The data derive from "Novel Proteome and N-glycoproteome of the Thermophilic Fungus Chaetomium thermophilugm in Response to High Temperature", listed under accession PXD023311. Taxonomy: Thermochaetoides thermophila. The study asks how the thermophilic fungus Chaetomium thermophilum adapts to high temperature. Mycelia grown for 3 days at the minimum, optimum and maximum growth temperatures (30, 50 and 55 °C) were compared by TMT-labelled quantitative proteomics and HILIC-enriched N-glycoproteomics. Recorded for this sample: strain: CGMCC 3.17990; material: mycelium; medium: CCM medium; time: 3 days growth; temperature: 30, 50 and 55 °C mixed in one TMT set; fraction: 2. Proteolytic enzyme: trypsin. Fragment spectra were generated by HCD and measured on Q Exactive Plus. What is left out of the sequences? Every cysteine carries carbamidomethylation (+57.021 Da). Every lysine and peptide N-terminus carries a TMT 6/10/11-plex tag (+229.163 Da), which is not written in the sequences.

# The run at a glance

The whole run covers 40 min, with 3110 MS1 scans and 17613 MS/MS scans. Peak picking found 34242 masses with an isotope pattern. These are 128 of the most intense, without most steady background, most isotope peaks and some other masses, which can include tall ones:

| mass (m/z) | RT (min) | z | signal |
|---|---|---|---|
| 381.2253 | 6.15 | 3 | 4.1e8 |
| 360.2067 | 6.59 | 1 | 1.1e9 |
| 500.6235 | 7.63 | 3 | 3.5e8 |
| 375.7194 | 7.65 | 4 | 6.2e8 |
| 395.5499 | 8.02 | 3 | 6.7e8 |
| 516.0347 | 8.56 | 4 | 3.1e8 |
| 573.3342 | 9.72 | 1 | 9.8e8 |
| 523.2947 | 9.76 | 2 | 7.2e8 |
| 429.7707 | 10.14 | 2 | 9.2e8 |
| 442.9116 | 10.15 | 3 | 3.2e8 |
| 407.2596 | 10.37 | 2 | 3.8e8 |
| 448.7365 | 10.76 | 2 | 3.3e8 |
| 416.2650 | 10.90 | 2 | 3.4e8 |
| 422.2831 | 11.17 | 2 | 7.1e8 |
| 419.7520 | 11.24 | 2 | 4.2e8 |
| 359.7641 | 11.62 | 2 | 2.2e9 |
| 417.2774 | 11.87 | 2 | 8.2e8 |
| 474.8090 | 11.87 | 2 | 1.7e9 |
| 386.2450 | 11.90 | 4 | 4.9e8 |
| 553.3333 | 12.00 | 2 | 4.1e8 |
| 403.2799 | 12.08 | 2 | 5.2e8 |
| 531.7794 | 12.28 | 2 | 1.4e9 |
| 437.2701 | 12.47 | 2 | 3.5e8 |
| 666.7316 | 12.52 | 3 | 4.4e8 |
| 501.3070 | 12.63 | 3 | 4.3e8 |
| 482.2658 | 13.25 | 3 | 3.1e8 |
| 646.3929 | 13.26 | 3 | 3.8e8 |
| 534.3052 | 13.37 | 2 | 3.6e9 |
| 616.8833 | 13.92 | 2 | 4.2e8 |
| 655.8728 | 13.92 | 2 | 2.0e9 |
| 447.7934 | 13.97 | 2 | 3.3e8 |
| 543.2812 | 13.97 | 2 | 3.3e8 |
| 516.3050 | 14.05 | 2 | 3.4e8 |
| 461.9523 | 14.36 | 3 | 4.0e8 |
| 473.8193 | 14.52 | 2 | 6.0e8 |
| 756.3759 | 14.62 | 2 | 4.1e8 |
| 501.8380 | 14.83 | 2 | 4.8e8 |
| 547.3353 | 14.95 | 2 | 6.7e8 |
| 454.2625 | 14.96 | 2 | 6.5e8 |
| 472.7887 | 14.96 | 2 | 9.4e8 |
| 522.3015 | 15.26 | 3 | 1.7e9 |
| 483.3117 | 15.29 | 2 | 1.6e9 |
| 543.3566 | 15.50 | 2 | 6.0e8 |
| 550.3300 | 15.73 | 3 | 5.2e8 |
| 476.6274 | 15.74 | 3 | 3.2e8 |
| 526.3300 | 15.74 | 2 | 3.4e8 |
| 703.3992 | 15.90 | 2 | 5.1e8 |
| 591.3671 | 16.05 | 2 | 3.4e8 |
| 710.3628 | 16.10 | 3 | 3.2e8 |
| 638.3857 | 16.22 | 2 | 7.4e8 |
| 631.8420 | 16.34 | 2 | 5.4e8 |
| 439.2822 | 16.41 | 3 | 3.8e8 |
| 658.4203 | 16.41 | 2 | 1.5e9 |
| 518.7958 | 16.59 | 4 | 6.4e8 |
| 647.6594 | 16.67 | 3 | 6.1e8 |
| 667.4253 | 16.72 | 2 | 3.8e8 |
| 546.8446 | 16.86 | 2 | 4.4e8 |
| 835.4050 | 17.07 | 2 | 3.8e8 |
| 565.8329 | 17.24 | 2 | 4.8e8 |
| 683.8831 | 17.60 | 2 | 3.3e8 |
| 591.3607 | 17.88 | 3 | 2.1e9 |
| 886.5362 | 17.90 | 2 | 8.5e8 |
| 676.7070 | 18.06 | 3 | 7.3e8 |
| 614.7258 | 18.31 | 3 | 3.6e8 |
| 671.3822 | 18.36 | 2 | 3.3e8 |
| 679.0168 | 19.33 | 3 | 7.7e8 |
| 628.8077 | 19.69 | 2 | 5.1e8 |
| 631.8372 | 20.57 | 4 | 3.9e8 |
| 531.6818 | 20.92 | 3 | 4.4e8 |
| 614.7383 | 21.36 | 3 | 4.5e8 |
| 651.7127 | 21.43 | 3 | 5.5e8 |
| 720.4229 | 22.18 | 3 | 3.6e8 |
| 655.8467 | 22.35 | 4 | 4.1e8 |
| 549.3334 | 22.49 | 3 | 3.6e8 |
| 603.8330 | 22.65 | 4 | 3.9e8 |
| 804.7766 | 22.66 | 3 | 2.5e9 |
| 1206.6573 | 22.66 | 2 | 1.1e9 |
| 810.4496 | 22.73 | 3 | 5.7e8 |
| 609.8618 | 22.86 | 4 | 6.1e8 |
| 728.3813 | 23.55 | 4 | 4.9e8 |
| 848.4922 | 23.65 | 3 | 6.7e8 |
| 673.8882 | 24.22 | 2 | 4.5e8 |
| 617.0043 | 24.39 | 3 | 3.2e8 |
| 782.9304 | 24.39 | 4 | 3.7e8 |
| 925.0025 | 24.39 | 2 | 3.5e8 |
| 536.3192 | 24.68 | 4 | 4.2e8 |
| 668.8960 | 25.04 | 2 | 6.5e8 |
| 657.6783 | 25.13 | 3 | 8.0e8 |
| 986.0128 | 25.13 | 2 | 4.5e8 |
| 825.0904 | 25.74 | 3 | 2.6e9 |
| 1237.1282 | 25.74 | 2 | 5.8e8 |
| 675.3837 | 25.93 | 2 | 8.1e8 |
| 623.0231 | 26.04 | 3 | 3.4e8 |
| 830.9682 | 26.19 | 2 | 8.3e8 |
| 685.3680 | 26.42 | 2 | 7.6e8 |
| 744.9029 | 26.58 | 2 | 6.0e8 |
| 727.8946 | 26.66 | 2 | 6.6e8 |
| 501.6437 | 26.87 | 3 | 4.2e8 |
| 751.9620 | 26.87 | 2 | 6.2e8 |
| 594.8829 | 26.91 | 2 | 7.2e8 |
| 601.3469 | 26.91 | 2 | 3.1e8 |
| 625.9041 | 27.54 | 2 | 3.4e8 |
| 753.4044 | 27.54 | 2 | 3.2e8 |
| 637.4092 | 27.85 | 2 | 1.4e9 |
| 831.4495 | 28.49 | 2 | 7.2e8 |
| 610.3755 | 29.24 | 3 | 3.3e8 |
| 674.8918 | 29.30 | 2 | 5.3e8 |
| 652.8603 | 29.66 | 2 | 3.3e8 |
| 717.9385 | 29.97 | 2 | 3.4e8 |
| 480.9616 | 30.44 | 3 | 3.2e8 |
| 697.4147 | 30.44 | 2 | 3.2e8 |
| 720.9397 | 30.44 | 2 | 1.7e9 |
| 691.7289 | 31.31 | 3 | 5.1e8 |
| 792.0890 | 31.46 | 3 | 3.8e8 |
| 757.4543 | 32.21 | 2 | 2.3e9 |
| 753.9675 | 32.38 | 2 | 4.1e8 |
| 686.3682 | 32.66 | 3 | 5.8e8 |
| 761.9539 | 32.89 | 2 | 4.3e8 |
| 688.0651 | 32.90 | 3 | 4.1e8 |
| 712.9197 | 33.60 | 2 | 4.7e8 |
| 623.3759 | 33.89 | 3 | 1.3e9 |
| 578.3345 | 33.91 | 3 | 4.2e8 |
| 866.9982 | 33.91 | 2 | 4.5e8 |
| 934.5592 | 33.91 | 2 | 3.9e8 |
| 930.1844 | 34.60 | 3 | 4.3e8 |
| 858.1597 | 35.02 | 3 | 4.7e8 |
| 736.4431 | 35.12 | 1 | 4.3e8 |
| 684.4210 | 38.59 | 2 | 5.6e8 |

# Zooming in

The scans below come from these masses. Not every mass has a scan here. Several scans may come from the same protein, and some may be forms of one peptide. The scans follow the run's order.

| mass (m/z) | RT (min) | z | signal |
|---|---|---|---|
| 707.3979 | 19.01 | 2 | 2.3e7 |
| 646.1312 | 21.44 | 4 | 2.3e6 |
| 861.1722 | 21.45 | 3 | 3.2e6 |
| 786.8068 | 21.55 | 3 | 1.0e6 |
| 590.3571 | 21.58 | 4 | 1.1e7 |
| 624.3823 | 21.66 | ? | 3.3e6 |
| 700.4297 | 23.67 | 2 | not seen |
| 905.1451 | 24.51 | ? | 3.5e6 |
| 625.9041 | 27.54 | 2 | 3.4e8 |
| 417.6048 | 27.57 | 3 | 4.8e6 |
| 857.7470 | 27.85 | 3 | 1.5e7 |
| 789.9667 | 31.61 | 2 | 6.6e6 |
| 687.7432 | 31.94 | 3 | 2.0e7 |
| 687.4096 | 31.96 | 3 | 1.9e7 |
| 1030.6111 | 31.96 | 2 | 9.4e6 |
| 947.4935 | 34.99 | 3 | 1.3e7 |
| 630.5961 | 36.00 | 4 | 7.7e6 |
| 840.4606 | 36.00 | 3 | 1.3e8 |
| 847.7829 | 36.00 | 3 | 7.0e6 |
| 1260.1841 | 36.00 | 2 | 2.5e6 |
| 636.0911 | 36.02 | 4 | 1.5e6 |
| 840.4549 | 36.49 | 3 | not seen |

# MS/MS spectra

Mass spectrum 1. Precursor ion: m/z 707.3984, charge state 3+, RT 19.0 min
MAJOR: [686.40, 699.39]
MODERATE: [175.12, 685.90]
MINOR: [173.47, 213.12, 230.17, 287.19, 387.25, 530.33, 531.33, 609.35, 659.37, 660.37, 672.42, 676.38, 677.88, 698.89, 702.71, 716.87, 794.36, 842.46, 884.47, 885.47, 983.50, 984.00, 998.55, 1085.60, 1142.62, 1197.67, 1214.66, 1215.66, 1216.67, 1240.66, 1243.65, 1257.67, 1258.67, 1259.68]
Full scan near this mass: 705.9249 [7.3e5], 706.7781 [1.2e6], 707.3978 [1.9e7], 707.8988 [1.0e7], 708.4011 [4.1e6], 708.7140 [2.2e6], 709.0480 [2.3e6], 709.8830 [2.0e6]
Interpretation: unknown

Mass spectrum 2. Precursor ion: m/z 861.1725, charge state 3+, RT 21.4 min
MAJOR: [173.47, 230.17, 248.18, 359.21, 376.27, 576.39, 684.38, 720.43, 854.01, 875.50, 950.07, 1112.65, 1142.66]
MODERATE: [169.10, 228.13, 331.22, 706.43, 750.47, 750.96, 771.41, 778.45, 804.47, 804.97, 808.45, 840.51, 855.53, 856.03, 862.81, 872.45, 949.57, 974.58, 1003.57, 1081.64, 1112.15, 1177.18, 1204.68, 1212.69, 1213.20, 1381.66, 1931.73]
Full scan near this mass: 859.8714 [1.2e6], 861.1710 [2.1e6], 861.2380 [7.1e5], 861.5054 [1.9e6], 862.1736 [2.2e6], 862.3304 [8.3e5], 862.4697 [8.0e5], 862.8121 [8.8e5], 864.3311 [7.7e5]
Interpretation: EPLDSTPIKPAVPSDSIK (0.99)
Source protein: Ubiquitin-activating enzyme-like protein (CTHT_0001750, G0RZ54, Chaetomium thermophilum)
What each peak is: internal-PA (169.10), tag ion (230.17), a1 (331.22), b1 (359.21), y1 (376.27), y3 (576.39), b4 (684.38), b9++ (720.43), y10++ (750.47), y10++ iso1 (750.96), b5 (771.41), y5 (778.45), b11++ (804.47), b11++ iso1 (804.97), b12++ (854.01), y12++ (855.53), y12++ iso1 (856.03), b6 (872.45), y6 (875.50), y14++ (949.57), y14++ iso1 (950.07), y7 (974.58), b15++ (1003.57), y17++ (1112.15), y17++ iso1 (1112.65), y9 (1142.66)

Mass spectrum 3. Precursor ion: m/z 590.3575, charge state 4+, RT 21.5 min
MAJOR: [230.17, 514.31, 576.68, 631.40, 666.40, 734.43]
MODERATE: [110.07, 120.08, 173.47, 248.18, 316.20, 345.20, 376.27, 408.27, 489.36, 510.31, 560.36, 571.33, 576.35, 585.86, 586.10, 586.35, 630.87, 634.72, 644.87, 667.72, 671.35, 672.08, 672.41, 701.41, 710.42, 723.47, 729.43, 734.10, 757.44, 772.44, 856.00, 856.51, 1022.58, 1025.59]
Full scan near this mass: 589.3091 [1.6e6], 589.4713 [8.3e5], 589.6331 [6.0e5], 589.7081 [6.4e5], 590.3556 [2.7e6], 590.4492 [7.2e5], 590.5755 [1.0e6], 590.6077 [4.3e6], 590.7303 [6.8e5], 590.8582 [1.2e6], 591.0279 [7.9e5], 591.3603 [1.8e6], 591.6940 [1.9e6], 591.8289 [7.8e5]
Interpretation: DIKPDNFLIGRPGTK (0.99)
Source protein: non-specific serine/threonine protein kinase (CTHT_0045140, G0S9A6, Chaetomium thermophilum)
What each peak is: immonium F (120.08), tag ion (230.17), y4++ (316.20), b1 (345.20), y1 (376.27), b3++ (408.27), b5++ (514.31), b6++ (571.33), b11+++ (576.68), precursor-H2O++++ (585.86), precursor-NH3++++ (586.10), precursor-NH3++++ iso1 (586.35), y4 (631.40), b7++ (644.87), y10++ (666.40), y14+++ (672.08), y14+++ iso1 (672.41), b8++ (701.41), y12++ (772.44), b11-NH3++ (856.00)

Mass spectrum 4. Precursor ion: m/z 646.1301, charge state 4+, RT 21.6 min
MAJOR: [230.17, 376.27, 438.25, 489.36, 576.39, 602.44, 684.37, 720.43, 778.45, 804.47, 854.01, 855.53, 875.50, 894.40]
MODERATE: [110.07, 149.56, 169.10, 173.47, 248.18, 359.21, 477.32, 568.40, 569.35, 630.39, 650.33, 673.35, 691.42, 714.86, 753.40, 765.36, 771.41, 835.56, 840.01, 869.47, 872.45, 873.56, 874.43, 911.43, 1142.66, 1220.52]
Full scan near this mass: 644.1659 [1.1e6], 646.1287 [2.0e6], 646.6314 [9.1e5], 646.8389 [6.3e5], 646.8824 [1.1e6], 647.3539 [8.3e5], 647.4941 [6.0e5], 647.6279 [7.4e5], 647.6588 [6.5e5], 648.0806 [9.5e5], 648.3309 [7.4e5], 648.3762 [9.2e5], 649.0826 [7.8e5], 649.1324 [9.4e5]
Same neutral mass as scan 2, at another charge and at about the same time. Recurring here: scan 2's b11++, b12++, y1, y3, y5, y6, y9 and y12++.
Interpretation: EPLDSTPIKPAVPSDSIK (0.99)
Source protein: Ubiquitin-activating enzyme-like protein (CTHT_0001750, G0RZ54, Chaetomium thermophilum)
What each peak is: internal-PA (169.10), tag ion (230.17), b1 (359.21), y1 (376.27), y6++ (438.25), y2 (489.36), internal-PIK (568.40), b3 (569.35), y3 (576.39), b4 (684.37), y4 (691.42), b9++ (720.43), b5-H2O (753.40), b5 (771.41), y5 (778.45), b11++ (804.47), internal-PIKPAV (835.56), b12++ (854.01), y12++ (855.53), b6 (872.45), y6 (875.50), y9 (1142.66)

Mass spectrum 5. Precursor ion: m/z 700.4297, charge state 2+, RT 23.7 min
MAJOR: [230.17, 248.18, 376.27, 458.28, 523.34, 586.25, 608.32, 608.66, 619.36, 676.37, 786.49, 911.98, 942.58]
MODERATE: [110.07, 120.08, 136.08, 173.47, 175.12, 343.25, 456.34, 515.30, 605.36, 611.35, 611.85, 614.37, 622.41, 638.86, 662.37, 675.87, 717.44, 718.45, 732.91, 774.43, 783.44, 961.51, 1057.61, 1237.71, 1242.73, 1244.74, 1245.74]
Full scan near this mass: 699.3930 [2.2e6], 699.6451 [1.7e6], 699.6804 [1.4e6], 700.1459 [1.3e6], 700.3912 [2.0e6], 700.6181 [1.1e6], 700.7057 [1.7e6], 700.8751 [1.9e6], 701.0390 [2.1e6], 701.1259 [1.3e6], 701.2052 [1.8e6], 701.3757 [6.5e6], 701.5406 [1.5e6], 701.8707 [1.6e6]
Interpretation: LN[Deamidated]GVPALEK (0.99)
Source protein: EKC/KEOPS complex subunit CGI121 (CTHT_0074650, G0SI63, Chaetomium thermophilum)
What each peak is: tag ion (230.17), b1 (343.25), y1 (376.27), b2 (458.28), b3 (515.30), b4 (614.37), y5 (786.49), y7 (942.58), y8 (1057.61)

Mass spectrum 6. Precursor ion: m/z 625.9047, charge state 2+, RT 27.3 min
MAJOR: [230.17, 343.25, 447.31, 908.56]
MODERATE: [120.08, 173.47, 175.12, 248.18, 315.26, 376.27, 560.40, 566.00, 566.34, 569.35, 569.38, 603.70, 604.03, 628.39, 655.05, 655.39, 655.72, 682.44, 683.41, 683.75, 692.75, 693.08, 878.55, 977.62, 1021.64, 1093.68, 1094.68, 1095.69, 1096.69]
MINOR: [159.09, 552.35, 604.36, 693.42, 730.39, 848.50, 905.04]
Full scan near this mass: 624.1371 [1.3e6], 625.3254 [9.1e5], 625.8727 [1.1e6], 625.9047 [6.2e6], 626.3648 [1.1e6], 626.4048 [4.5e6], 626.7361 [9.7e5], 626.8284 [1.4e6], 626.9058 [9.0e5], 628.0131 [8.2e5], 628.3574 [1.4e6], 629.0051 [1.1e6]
Interpretation: LPEIPVVVR (0.99)
Source protein: Large ribosomal subunit protein uL15 (CTHT_0067510, G0SGT6, Chaetomium thermophilum)
What each peak is: y1 (175.12), tag ion (230.17), a1 (315.26), b1 (343.25), y5-NH3 (552.35), b3 (569.35), y5 (569.38), b4 (682.44), b6 (878.55), y8 (908.56), b7 (977.62)

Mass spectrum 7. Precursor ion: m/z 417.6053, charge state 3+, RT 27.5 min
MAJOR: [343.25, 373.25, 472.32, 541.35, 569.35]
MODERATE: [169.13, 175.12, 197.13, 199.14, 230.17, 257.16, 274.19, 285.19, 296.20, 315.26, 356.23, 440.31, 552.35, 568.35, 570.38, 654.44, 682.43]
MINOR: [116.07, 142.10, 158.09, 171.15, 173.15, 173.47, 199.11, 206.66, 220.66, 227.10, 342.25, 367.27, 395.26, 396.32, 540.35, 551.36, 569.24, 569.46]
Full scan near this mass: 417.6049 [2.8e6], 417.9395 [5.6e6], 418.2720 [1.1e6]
The same neutral mass as scan 6, at another charge and at about the same time. Recurring here: that scan's b1, b3, b4 and y1.
Interpretation: LPEIPVVVR (0.99)
Source protein: Large ribosomal subunit protein uL15 (CTHT_0067510, G0SGT6, Chaetomium thermophilum)
What each peak is: y1-NH3 (158.09), internal-PV-CO (169.13), internal-VV-CO (171.15), y1 (175.12), internal-PV (197.13), internal-PE-CO (199.11), internal-VV (199.14), internal-PE (227.10), tag ion (230.17), y2-NH3 (257.16), y2 (274.19), y5++ (285.19), internal-PVV (296.20), a1 (315.26), b1 (343.25), y3-NH3 (356.23), y3 (373.25), internal-PVVV (395.26), b2 (440.31), y4 (472.32), a3 (541.35), y5-NH3 (552.35), b3 (569.35), a4 (654.44), b4 (682.43)

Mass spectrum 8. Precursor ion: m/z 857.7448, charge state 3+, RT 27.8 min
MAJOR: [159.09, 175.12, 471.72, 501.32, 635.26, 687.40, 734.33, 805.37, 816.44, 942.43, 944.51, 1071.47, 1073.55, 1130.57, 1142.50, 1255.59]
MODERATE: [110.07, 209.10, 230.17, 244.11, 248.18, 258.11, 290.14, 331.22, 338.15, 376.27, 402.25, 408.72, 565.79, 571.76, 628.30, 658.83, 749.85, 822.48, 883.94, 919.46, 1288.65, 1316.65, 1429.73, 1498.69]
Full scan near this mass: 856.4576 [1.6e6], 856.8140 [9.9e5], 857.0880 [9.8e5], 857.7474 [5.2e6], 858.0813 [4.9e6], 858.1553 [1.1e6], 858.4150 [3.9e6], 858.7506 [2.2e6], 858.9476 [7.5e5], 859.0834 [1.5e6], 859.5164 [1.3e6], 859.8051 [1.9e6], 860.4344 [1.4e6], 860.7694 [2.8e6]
Interpretation: TAVWEQEGWLAEHAVSEEDR (0.99)
Source protein: Putative cyclophilin protein (CTHT_0002650, G0RZE2, Chaetomium thermophilum)
What each peak is: immonium H (110.07), immonium W (159.09), y1 (175.12), internal-HA (209.10), tag ion (230.17), internal-GW (244.11), internal-EQ (258.11), y2 (290.14), b1 (331.22), internal-AEH (338.15), b2 (402.25), y8++ (471.72), b3 (501.32), y10++ (571.76), y11++ (628.30), y5 (635.26), b4 (687.40), y6 (734.33), y13++ (749.85), y7 (805.37), b5 (816.44), b13++ (883.94), b14++ (919.46), y8 (942.43), b6 (944.51), y9 (1071.47), b7 (1073.55), b8 (1130.57), y10 (1142.50), y11 (1255.59), a9 (1288.65), b9 (1316.65), b10 (1429.73), y13 (1498.69)

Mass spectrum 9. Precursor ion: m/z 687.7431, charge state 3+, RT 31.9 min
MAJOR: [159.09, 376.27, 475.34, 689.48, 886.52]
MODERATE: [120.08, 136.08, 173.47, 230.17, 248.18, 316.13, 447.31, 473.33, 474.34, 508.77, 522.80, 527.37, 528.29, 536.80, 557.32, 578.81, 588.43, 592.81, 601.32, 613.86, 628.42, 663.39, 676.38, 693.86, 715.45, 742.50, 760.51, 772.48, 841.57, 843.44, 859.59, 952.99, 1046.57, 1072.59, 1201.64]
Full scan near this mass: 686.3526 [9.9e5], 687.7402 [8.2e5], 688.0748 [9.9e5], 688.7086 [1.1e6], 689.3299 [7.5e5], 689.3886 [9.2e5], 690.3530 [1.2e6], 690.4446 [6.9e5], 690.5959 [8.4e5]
Interpretation: IALTSGNWEVATIVK selected as M+1 (0.99)
Source protein: Probable dipeptidyl-aminopeptidase B (CTHT_0021920, G0S3Y9, Chaetomium thermophilum)
What each peak is: immonium W (159.09), tag ion (230.17), internal-WE (316.13), y1 (376.27), y2 (475.34), b3 (527.37), y3 (588.43), b4 (628.42), y4 (689.48), b5 (715.45), y5-H2O (742.50), y5 (760.51), b6 (772.48), y6-H2O (841.57), y6 (859.59), b7 (886.52), b8 (1072.59), b9 (1201.64)

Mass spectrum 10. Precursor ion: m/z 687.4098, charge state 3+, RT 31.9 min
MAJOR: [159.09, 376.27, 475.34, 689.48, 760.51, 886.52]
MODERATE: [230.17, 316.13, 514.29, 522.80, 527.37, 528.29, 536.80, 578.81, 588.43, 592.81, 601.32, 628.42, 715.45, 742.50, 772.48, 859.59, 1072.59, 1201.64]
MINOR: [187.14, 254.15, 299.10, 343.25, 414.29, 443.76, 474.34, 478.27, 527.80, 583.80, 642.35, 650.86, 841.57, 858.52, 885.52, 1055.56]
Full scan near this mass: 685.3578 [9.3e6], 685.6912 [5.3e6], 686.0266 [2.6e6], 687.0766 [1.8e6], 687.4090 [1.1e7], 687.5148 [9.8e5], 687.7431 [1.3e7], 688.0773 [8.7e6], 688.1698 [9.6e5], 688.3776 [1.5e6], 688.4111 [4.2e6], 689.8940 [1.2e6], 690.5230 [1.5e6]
Interpretation: IALTSGNWEVATIVK (0.99)
Source protein: Probable dipeptidyl-aminopeptidase B (CTHT_0021920, G0S3Y9, Chaetomium thermophilum)
What each peak is: immonium W (159.09), tag ion (230.17), internal-WE (316.13), b1 (343.25), y1 (376.27), b2 (414.29), y2 (475.34), b3 (527.37), y3 (588.43), b4 (628.42), y4 (689.48), b5 (715.45), y5-H2O (742.50), y5 (760.51), b6 (772.48), y6-H2O (841.57), a7 (858.52), y6 (859.59), b7 (886.52), b8 (1072.59), b9 (1201.64)

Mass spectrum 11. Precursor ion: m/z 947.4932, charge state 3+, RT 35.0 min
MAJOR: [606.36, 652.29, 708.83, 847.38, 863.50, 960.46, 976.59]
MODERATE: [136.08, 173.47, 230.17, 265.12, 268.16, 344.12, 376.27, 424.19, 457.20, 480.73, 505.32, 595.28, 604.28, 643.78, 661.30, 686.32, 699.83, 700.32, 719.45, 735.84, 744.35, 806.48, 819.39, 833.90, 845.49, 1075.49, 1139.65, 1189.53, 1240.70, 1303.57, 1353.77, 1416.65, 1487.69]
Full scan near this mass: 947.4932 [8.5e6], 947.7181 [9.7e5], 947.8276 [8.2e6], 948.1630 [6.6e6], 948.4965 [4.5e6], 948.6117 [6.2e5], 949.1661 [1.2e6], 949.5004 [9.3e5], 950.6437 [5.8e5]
Interpretation: DGSDGWLDNNLAITYIGSITEK (0.99)
Source protein: Probable dipeptidyl-aminopeptidase B (CTHT_0021920, G0S3Y9, Chaetomium thermophilum)
What each peak is: immonium Y (136.08), tag ion (230.17), internal-TY (265.12), internal-DNN (344.12), y1 (376.27), internal-LDNN (457.20), y2 (505.32), b4 (604.28), y3 (606.36), b5 (661.30), y4 (719.45), y5 (806.48), a6 (819.39), y6-H2O (845.49), b6 (847.38), y6 (863.50), b7 (960.46), y7 (976.59), b8 (1075.49), y8 (1139.65), b9 (1189.53), y9 (1240.70), b10 (1303.57), y10 (1353.77), b11 (1416.65), b12 (1487.69)

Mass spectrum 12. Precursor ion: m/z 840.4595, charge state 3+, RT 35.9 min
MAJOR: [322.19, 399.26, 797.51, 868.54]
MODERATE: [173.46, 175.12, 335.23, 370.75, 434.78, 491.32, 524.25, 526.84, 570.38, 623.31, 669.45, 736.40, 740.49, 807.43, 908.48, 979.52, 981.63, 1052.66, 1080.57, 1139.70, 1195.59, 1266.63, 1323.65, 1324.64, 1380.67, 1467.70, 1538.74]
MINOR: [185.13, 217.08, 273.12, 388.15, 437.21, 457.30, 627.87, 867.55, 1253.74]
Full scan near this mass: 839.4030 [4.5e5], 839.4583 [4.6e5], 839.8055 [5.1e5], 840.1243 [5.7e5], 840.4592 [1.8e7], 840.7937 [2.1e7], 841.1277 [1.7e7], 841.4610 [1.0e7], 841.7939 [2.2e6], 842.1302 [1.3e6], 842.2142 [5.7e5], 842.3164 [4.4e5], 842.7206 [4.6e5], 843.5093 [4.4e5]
Interpretation: LNLVAGALASGGADTATALVSDFR (0.99)
Source protein: Oligopeptide transporter protein (CTHT_0074600, G0SI59, Chaetomium thermophilum)
What each peak is: y1 (175.12), internal-AL (185.13), internal-DT (217.08), internal-ASGG (273.12), y2 (322.19), y3 (437.21), b2 (457.30), y4 (524.25), b3 (570.38), y5 (623.31), b4 (669.45), y6 (736.40), b5 (740.49), b6 (797.51), y7 (807.43), b7 (868.54), y8 (908.48), y9 (979.52), b8 (981.63), b9 (1052.66), y10 (1080.57), b10 (1139.70), y11 (1195.59), b12 (1253.74), y12 (1266.63), y13 (1323.65), y14 (1380.67), y15 (1467.70), y16 (1538.74)

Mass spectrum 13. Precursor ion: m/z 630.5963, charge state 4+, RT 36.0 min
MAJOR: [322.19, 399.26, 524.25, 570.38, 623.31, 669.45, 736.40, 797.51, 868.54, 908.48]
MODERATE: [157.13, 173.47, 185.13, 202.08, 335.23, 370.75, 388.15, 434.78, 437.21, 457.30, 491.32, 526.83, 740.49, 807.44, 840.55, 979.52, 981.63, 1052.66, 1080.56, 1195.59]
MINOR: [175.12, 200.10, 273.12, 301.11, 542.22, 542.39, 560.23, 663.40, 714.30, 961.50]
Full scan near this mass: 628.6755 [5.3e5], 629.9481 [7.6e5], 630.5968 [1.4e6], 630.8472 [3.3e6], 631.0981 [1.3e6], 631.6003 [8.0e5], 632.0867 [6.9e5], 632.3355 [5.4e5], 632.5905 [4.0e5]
Same neutral mass as scan 12, in a different charge state and at about the same time. Recurring here: scan 12's y4, y5, y6, y7, y8, y9, y10 and y11.
Interpretation: LNLVAGALASGGADTATALVSDFR (0.99)
Source protein: Oligopeptide transporter protein (CTHT_0074600, G0SI59, Chaetomium thermophilum)
What each peak is: internal-AL-CO (157.13), y1 (175.12), internal-AL (185.13), internal-AGA (200.10), internal-SGG (202.08), internal-ASGG (273.12), internal-GGAD (301.11), y2 (322.19), y3 (437.21), b2 (457.30), y4 (524.25), a3 (542.39), b3 (570.38), y5 (623.31), b4 (669.45), y6 (736.40), b5 (740.49), b6 (797.51), y7 (807.44), a7 (840.55), b7 (868.54), y8 (908.48), y9-H2O (961.50), y9 (979.52), b8 (981.63), b9 (1052.66), y10 (1080.56), y11 (1195.59)

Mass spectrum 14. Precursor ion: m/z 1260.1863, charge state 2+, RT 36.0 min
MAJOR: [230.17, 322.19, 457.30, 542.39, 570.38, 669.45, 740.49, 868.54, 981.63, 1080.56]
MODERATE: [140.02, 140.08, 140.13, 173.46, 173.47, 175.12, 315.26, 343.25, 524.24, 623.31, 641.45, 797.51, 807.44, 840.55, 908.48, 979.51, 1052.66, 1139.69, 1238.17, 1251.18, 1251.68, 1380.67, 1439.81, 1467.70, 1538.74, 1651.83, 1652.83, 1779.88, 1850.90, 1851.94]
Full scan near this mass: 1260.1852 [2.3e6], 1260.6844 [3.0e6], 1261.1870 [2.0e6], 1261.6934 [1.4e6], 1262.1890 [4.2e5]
The same neutral mass as scan 12, at another charge and at about the same time. The peaks in common include scan 12's y5, y7, y8, y9, y10, y14, y15 and y16.
Interpretation: LNLVAGALASGGADTATALVSDFR (0.99)
Source protein: Oligopeptide transporter protein (CTHT_0074600, G0SI59, Chaetomium thermophilum)
What each peak is: y1 (175.12), tag ion (230.17), a1 (315.26), y2 (322.19), b1 (343.25), b2 (457.30), y4 (524.24), a3 (542.39), b3 (570.38), y5 (623.31), a4 (641.45), b4 (669.45), b5 (740.49), b6 (797.51), y7 (807.44), a7 (840.55), b7 (868.54), y8 (908.48), y9 (979.51), b8 (981.63), b9 (1052.66), y10 (1080.56), b10 (1139.69), precursor-H2O++ (1251.18), precursor-NH3++ (1251.68), y14 (1380.67), b14 (1439.81), y15 (1467.70), y16 (1538.74), y17 (1651.83), y17 iso1 (1652.83), y19 (1779.88)

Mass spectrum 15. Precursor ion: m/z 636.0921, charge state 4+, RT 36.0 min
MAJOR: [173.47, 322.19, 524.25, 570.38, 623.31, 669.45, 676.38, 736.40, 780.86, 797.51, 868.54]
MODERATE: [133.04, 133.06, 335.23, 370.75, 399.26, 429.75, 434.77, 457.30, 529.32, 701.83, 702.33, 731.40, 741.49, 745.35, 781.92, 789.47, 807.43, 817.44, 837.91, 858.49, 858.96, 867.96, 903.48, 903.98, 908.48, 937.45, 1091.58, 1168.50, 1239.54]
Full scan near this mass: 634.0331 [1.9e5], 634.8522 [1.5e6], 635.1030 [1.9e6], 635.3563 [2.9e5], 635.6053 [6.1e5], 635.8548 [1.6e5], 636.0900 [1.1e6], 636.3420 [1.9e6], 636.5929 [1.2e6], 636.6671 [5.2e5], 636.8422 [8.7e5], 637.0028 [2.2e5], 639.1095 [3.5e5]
Relative to scan 14, this peptide measures about 21.98 Da heavier. Shared peaks include that scan's b4, b6, b7, y2, y4, y5, y7 and y8.
Interpretation: LNLVAGALASGGADTATALVSDFR plus a sodium ion in place of a proton (+21.982 Da), site not determined (0.90)
Source protein: Oligopeptide transporter protein (CTHT_0074600, G0SI59, Chaetomium thermophilum)
What each peak is: y2 (322.19), b2 (457.30), y4 (524.25), b3 (570.38), y5 (623.31), b4 (669.45), y14++ (701.83), y14++ iso1 (702.33), y6 (736.40), y15++ (745.35), y16++ (780.86), b6 (797.51), y7 (807.43), b7 (868.54), y8 (908.48)

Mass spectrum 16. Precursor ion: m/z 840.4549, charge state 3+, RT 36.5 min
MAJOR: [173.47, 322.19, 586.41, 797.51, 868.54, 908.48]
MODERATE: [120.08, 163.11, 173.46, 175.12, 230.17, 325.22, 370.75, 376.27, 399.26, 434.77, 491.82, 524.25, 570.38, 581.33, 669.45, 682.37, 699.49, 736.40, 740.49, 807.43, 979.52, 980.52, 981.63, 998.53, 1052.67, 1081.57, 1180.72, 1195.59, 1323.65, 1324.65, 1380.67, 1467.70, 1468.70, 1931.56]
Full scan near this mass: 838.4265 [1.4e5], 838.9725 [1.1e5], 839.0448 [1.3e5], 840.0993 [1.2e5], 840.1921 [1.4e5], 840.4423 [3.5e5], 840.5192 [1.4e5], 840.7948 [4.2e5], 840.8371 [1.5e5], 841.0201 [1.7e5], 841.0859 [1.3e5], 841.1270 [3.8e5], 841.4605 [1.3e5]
The same neutral mass as scan 13, in a different charge state. The peaks in common include scan 13's y1, y2, y4, y6, y7, y8, y9 and y11.
Interpretation: LNLVAGALASGGADTATALVSDFR (0.99)
Source protein: Oligopeptide transporter protein (CTHT_0074600, G0SI59, Chaetomium thermophilum)
What each peak is: immonium F (120.08), y1 (175.12), tag ion (230.17), y2 (322.19), y4 (524.25), b3 (570.38), b4 (669.45), y6 (736.40), b5 (740.49), b6 (797.51), y7 (807.43), b7 (868.54), y8 (908.48), y9 (979.52), b8 (981.63), b9 (1052.67), y11 (1195.59), y13 (1323.65), y13 iso1 (1324.65), y14 (1380.67), y15 (1467.70), y15 iso1 (1468.70)

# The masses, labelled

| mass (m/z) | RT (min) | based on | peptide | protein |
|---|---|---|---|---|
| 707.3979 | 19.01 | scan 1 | unknown | - |
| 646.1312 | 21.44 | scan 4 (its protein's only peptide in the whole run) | EPLDSTPIKPAVPSDSIK | Ubiquitin-activating enzyme-like protein (G0RZ54) (rests on one peptide) |
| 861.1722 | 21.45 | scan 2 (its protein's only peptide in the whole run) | EPLDSTPIKPAVPSDSIK | Ubiquitin-activating enzyme-like protein (G0RZ54) (rests on one peptide) |
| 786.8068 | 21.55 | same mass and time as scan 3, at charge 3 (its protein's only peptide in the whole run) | DIKPDNFLIGRPGTK | non-specific serine/threonine protein kinase (G0S9A6) (rests on one peptide) |
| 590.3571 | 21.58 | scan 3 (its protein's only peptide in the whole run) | DIKPDNFLIGRPGTK | non-specific serine/threonine protein kinase (G0S9A6) (rests on one peptide) |
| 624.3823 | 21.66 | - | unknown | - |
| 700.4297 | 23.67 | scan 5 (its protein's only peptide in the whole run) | LN[Deamidated]GVPALEK | EKC/KEOPS complex subunit CGI121 (G0SI63) (rests on one peptide) |
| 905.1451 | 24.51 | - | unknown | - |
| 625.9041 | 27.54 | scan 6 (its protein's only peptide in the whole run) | LPEIPVVVR | Large ribosomal subunit protein uL15 (G0SGT6) (rests on one peptide) |
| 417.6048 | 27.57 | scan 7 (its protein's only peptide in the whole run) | LPEIPVVVR | Large ribosomal subunit protein uL15 (G0SGT6) (rests on one peptide) |
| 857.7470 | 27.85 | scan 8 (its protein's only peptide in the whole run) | TAVWEQEGWLAEHAVSEEDR | Putative cyclophilin protein (G0RZE2) (rests on one peptide) |
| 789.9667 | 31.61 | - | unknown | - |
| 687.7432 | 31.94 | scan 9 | IALTSGNWEVATIVK selected as M+1 | Probable dipeptidyl-aminopeptidase B (G0S3Y9) |
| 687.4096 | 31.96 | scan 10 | IALTSGNWEVATIVK | Probable dipeptidyl-aminopeptidase B (G0S3Y9) |
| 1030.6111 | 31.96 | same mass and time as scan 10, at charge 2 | IALTSGNWEVATIVK | Probable dipeptidyl-aminopeptidase B (G0S3Y9) |
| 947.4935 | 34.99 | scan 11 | DGSDGWLDNNLAITYIGSITEK | Probable dipeptidyl-aminopeptidase B (G0S3Y9) |
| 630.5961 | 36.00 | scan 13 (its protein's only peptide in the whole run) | LNLVAGALASGGADTATALVSDFR | Oligopeptide transporter protein (G0SI59) (rests on one peptide) |
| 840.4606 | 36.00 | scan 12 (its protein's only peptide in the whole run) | LNLVAGALASGGADTATALVSDFR | Oligopeptide transporter protein (G0SI59) (rests on one peptide) |
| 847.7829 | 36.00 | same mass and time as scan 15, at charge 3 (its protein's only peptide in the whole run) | LNLVAGALASGGADTATALVSDFR with a sodium ion in place of a proton (+21.982 Da) (unlocalised) | Oligopeptide transporter protein (G0SI59) (rests on one peptide) |
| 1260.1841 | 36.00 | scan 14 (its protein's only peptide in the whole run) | LNLVAGALASGGADTATALVSDFR | Oligopeptide transporter protein (G0SI59) (rests on one peptide) |
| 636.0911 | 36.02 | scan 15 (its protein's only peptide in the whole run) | LNLVAGALASGGADTATALVSDFR plus a sodium ion in place of a proton (+21.982 Da), site not determined | Oligopeptide transporter protein (G0SI59) (rests on one peptide) |
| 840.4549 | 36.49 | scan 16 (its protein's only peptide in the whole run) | LNLVAGALASGGADTATALVSDFR | Oligopeptide transporter protein (G0SI59) (rests on one peptide) |

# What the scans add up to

- Scans 9, 10 and 11: 2 peptides of Probable dipeptidyl-aminopeptidase B (CTHT_0021920, G0S3Y9, Chaetomium thermophilum). These scans cover residues 334-355 and 401-415 of its 796 residues.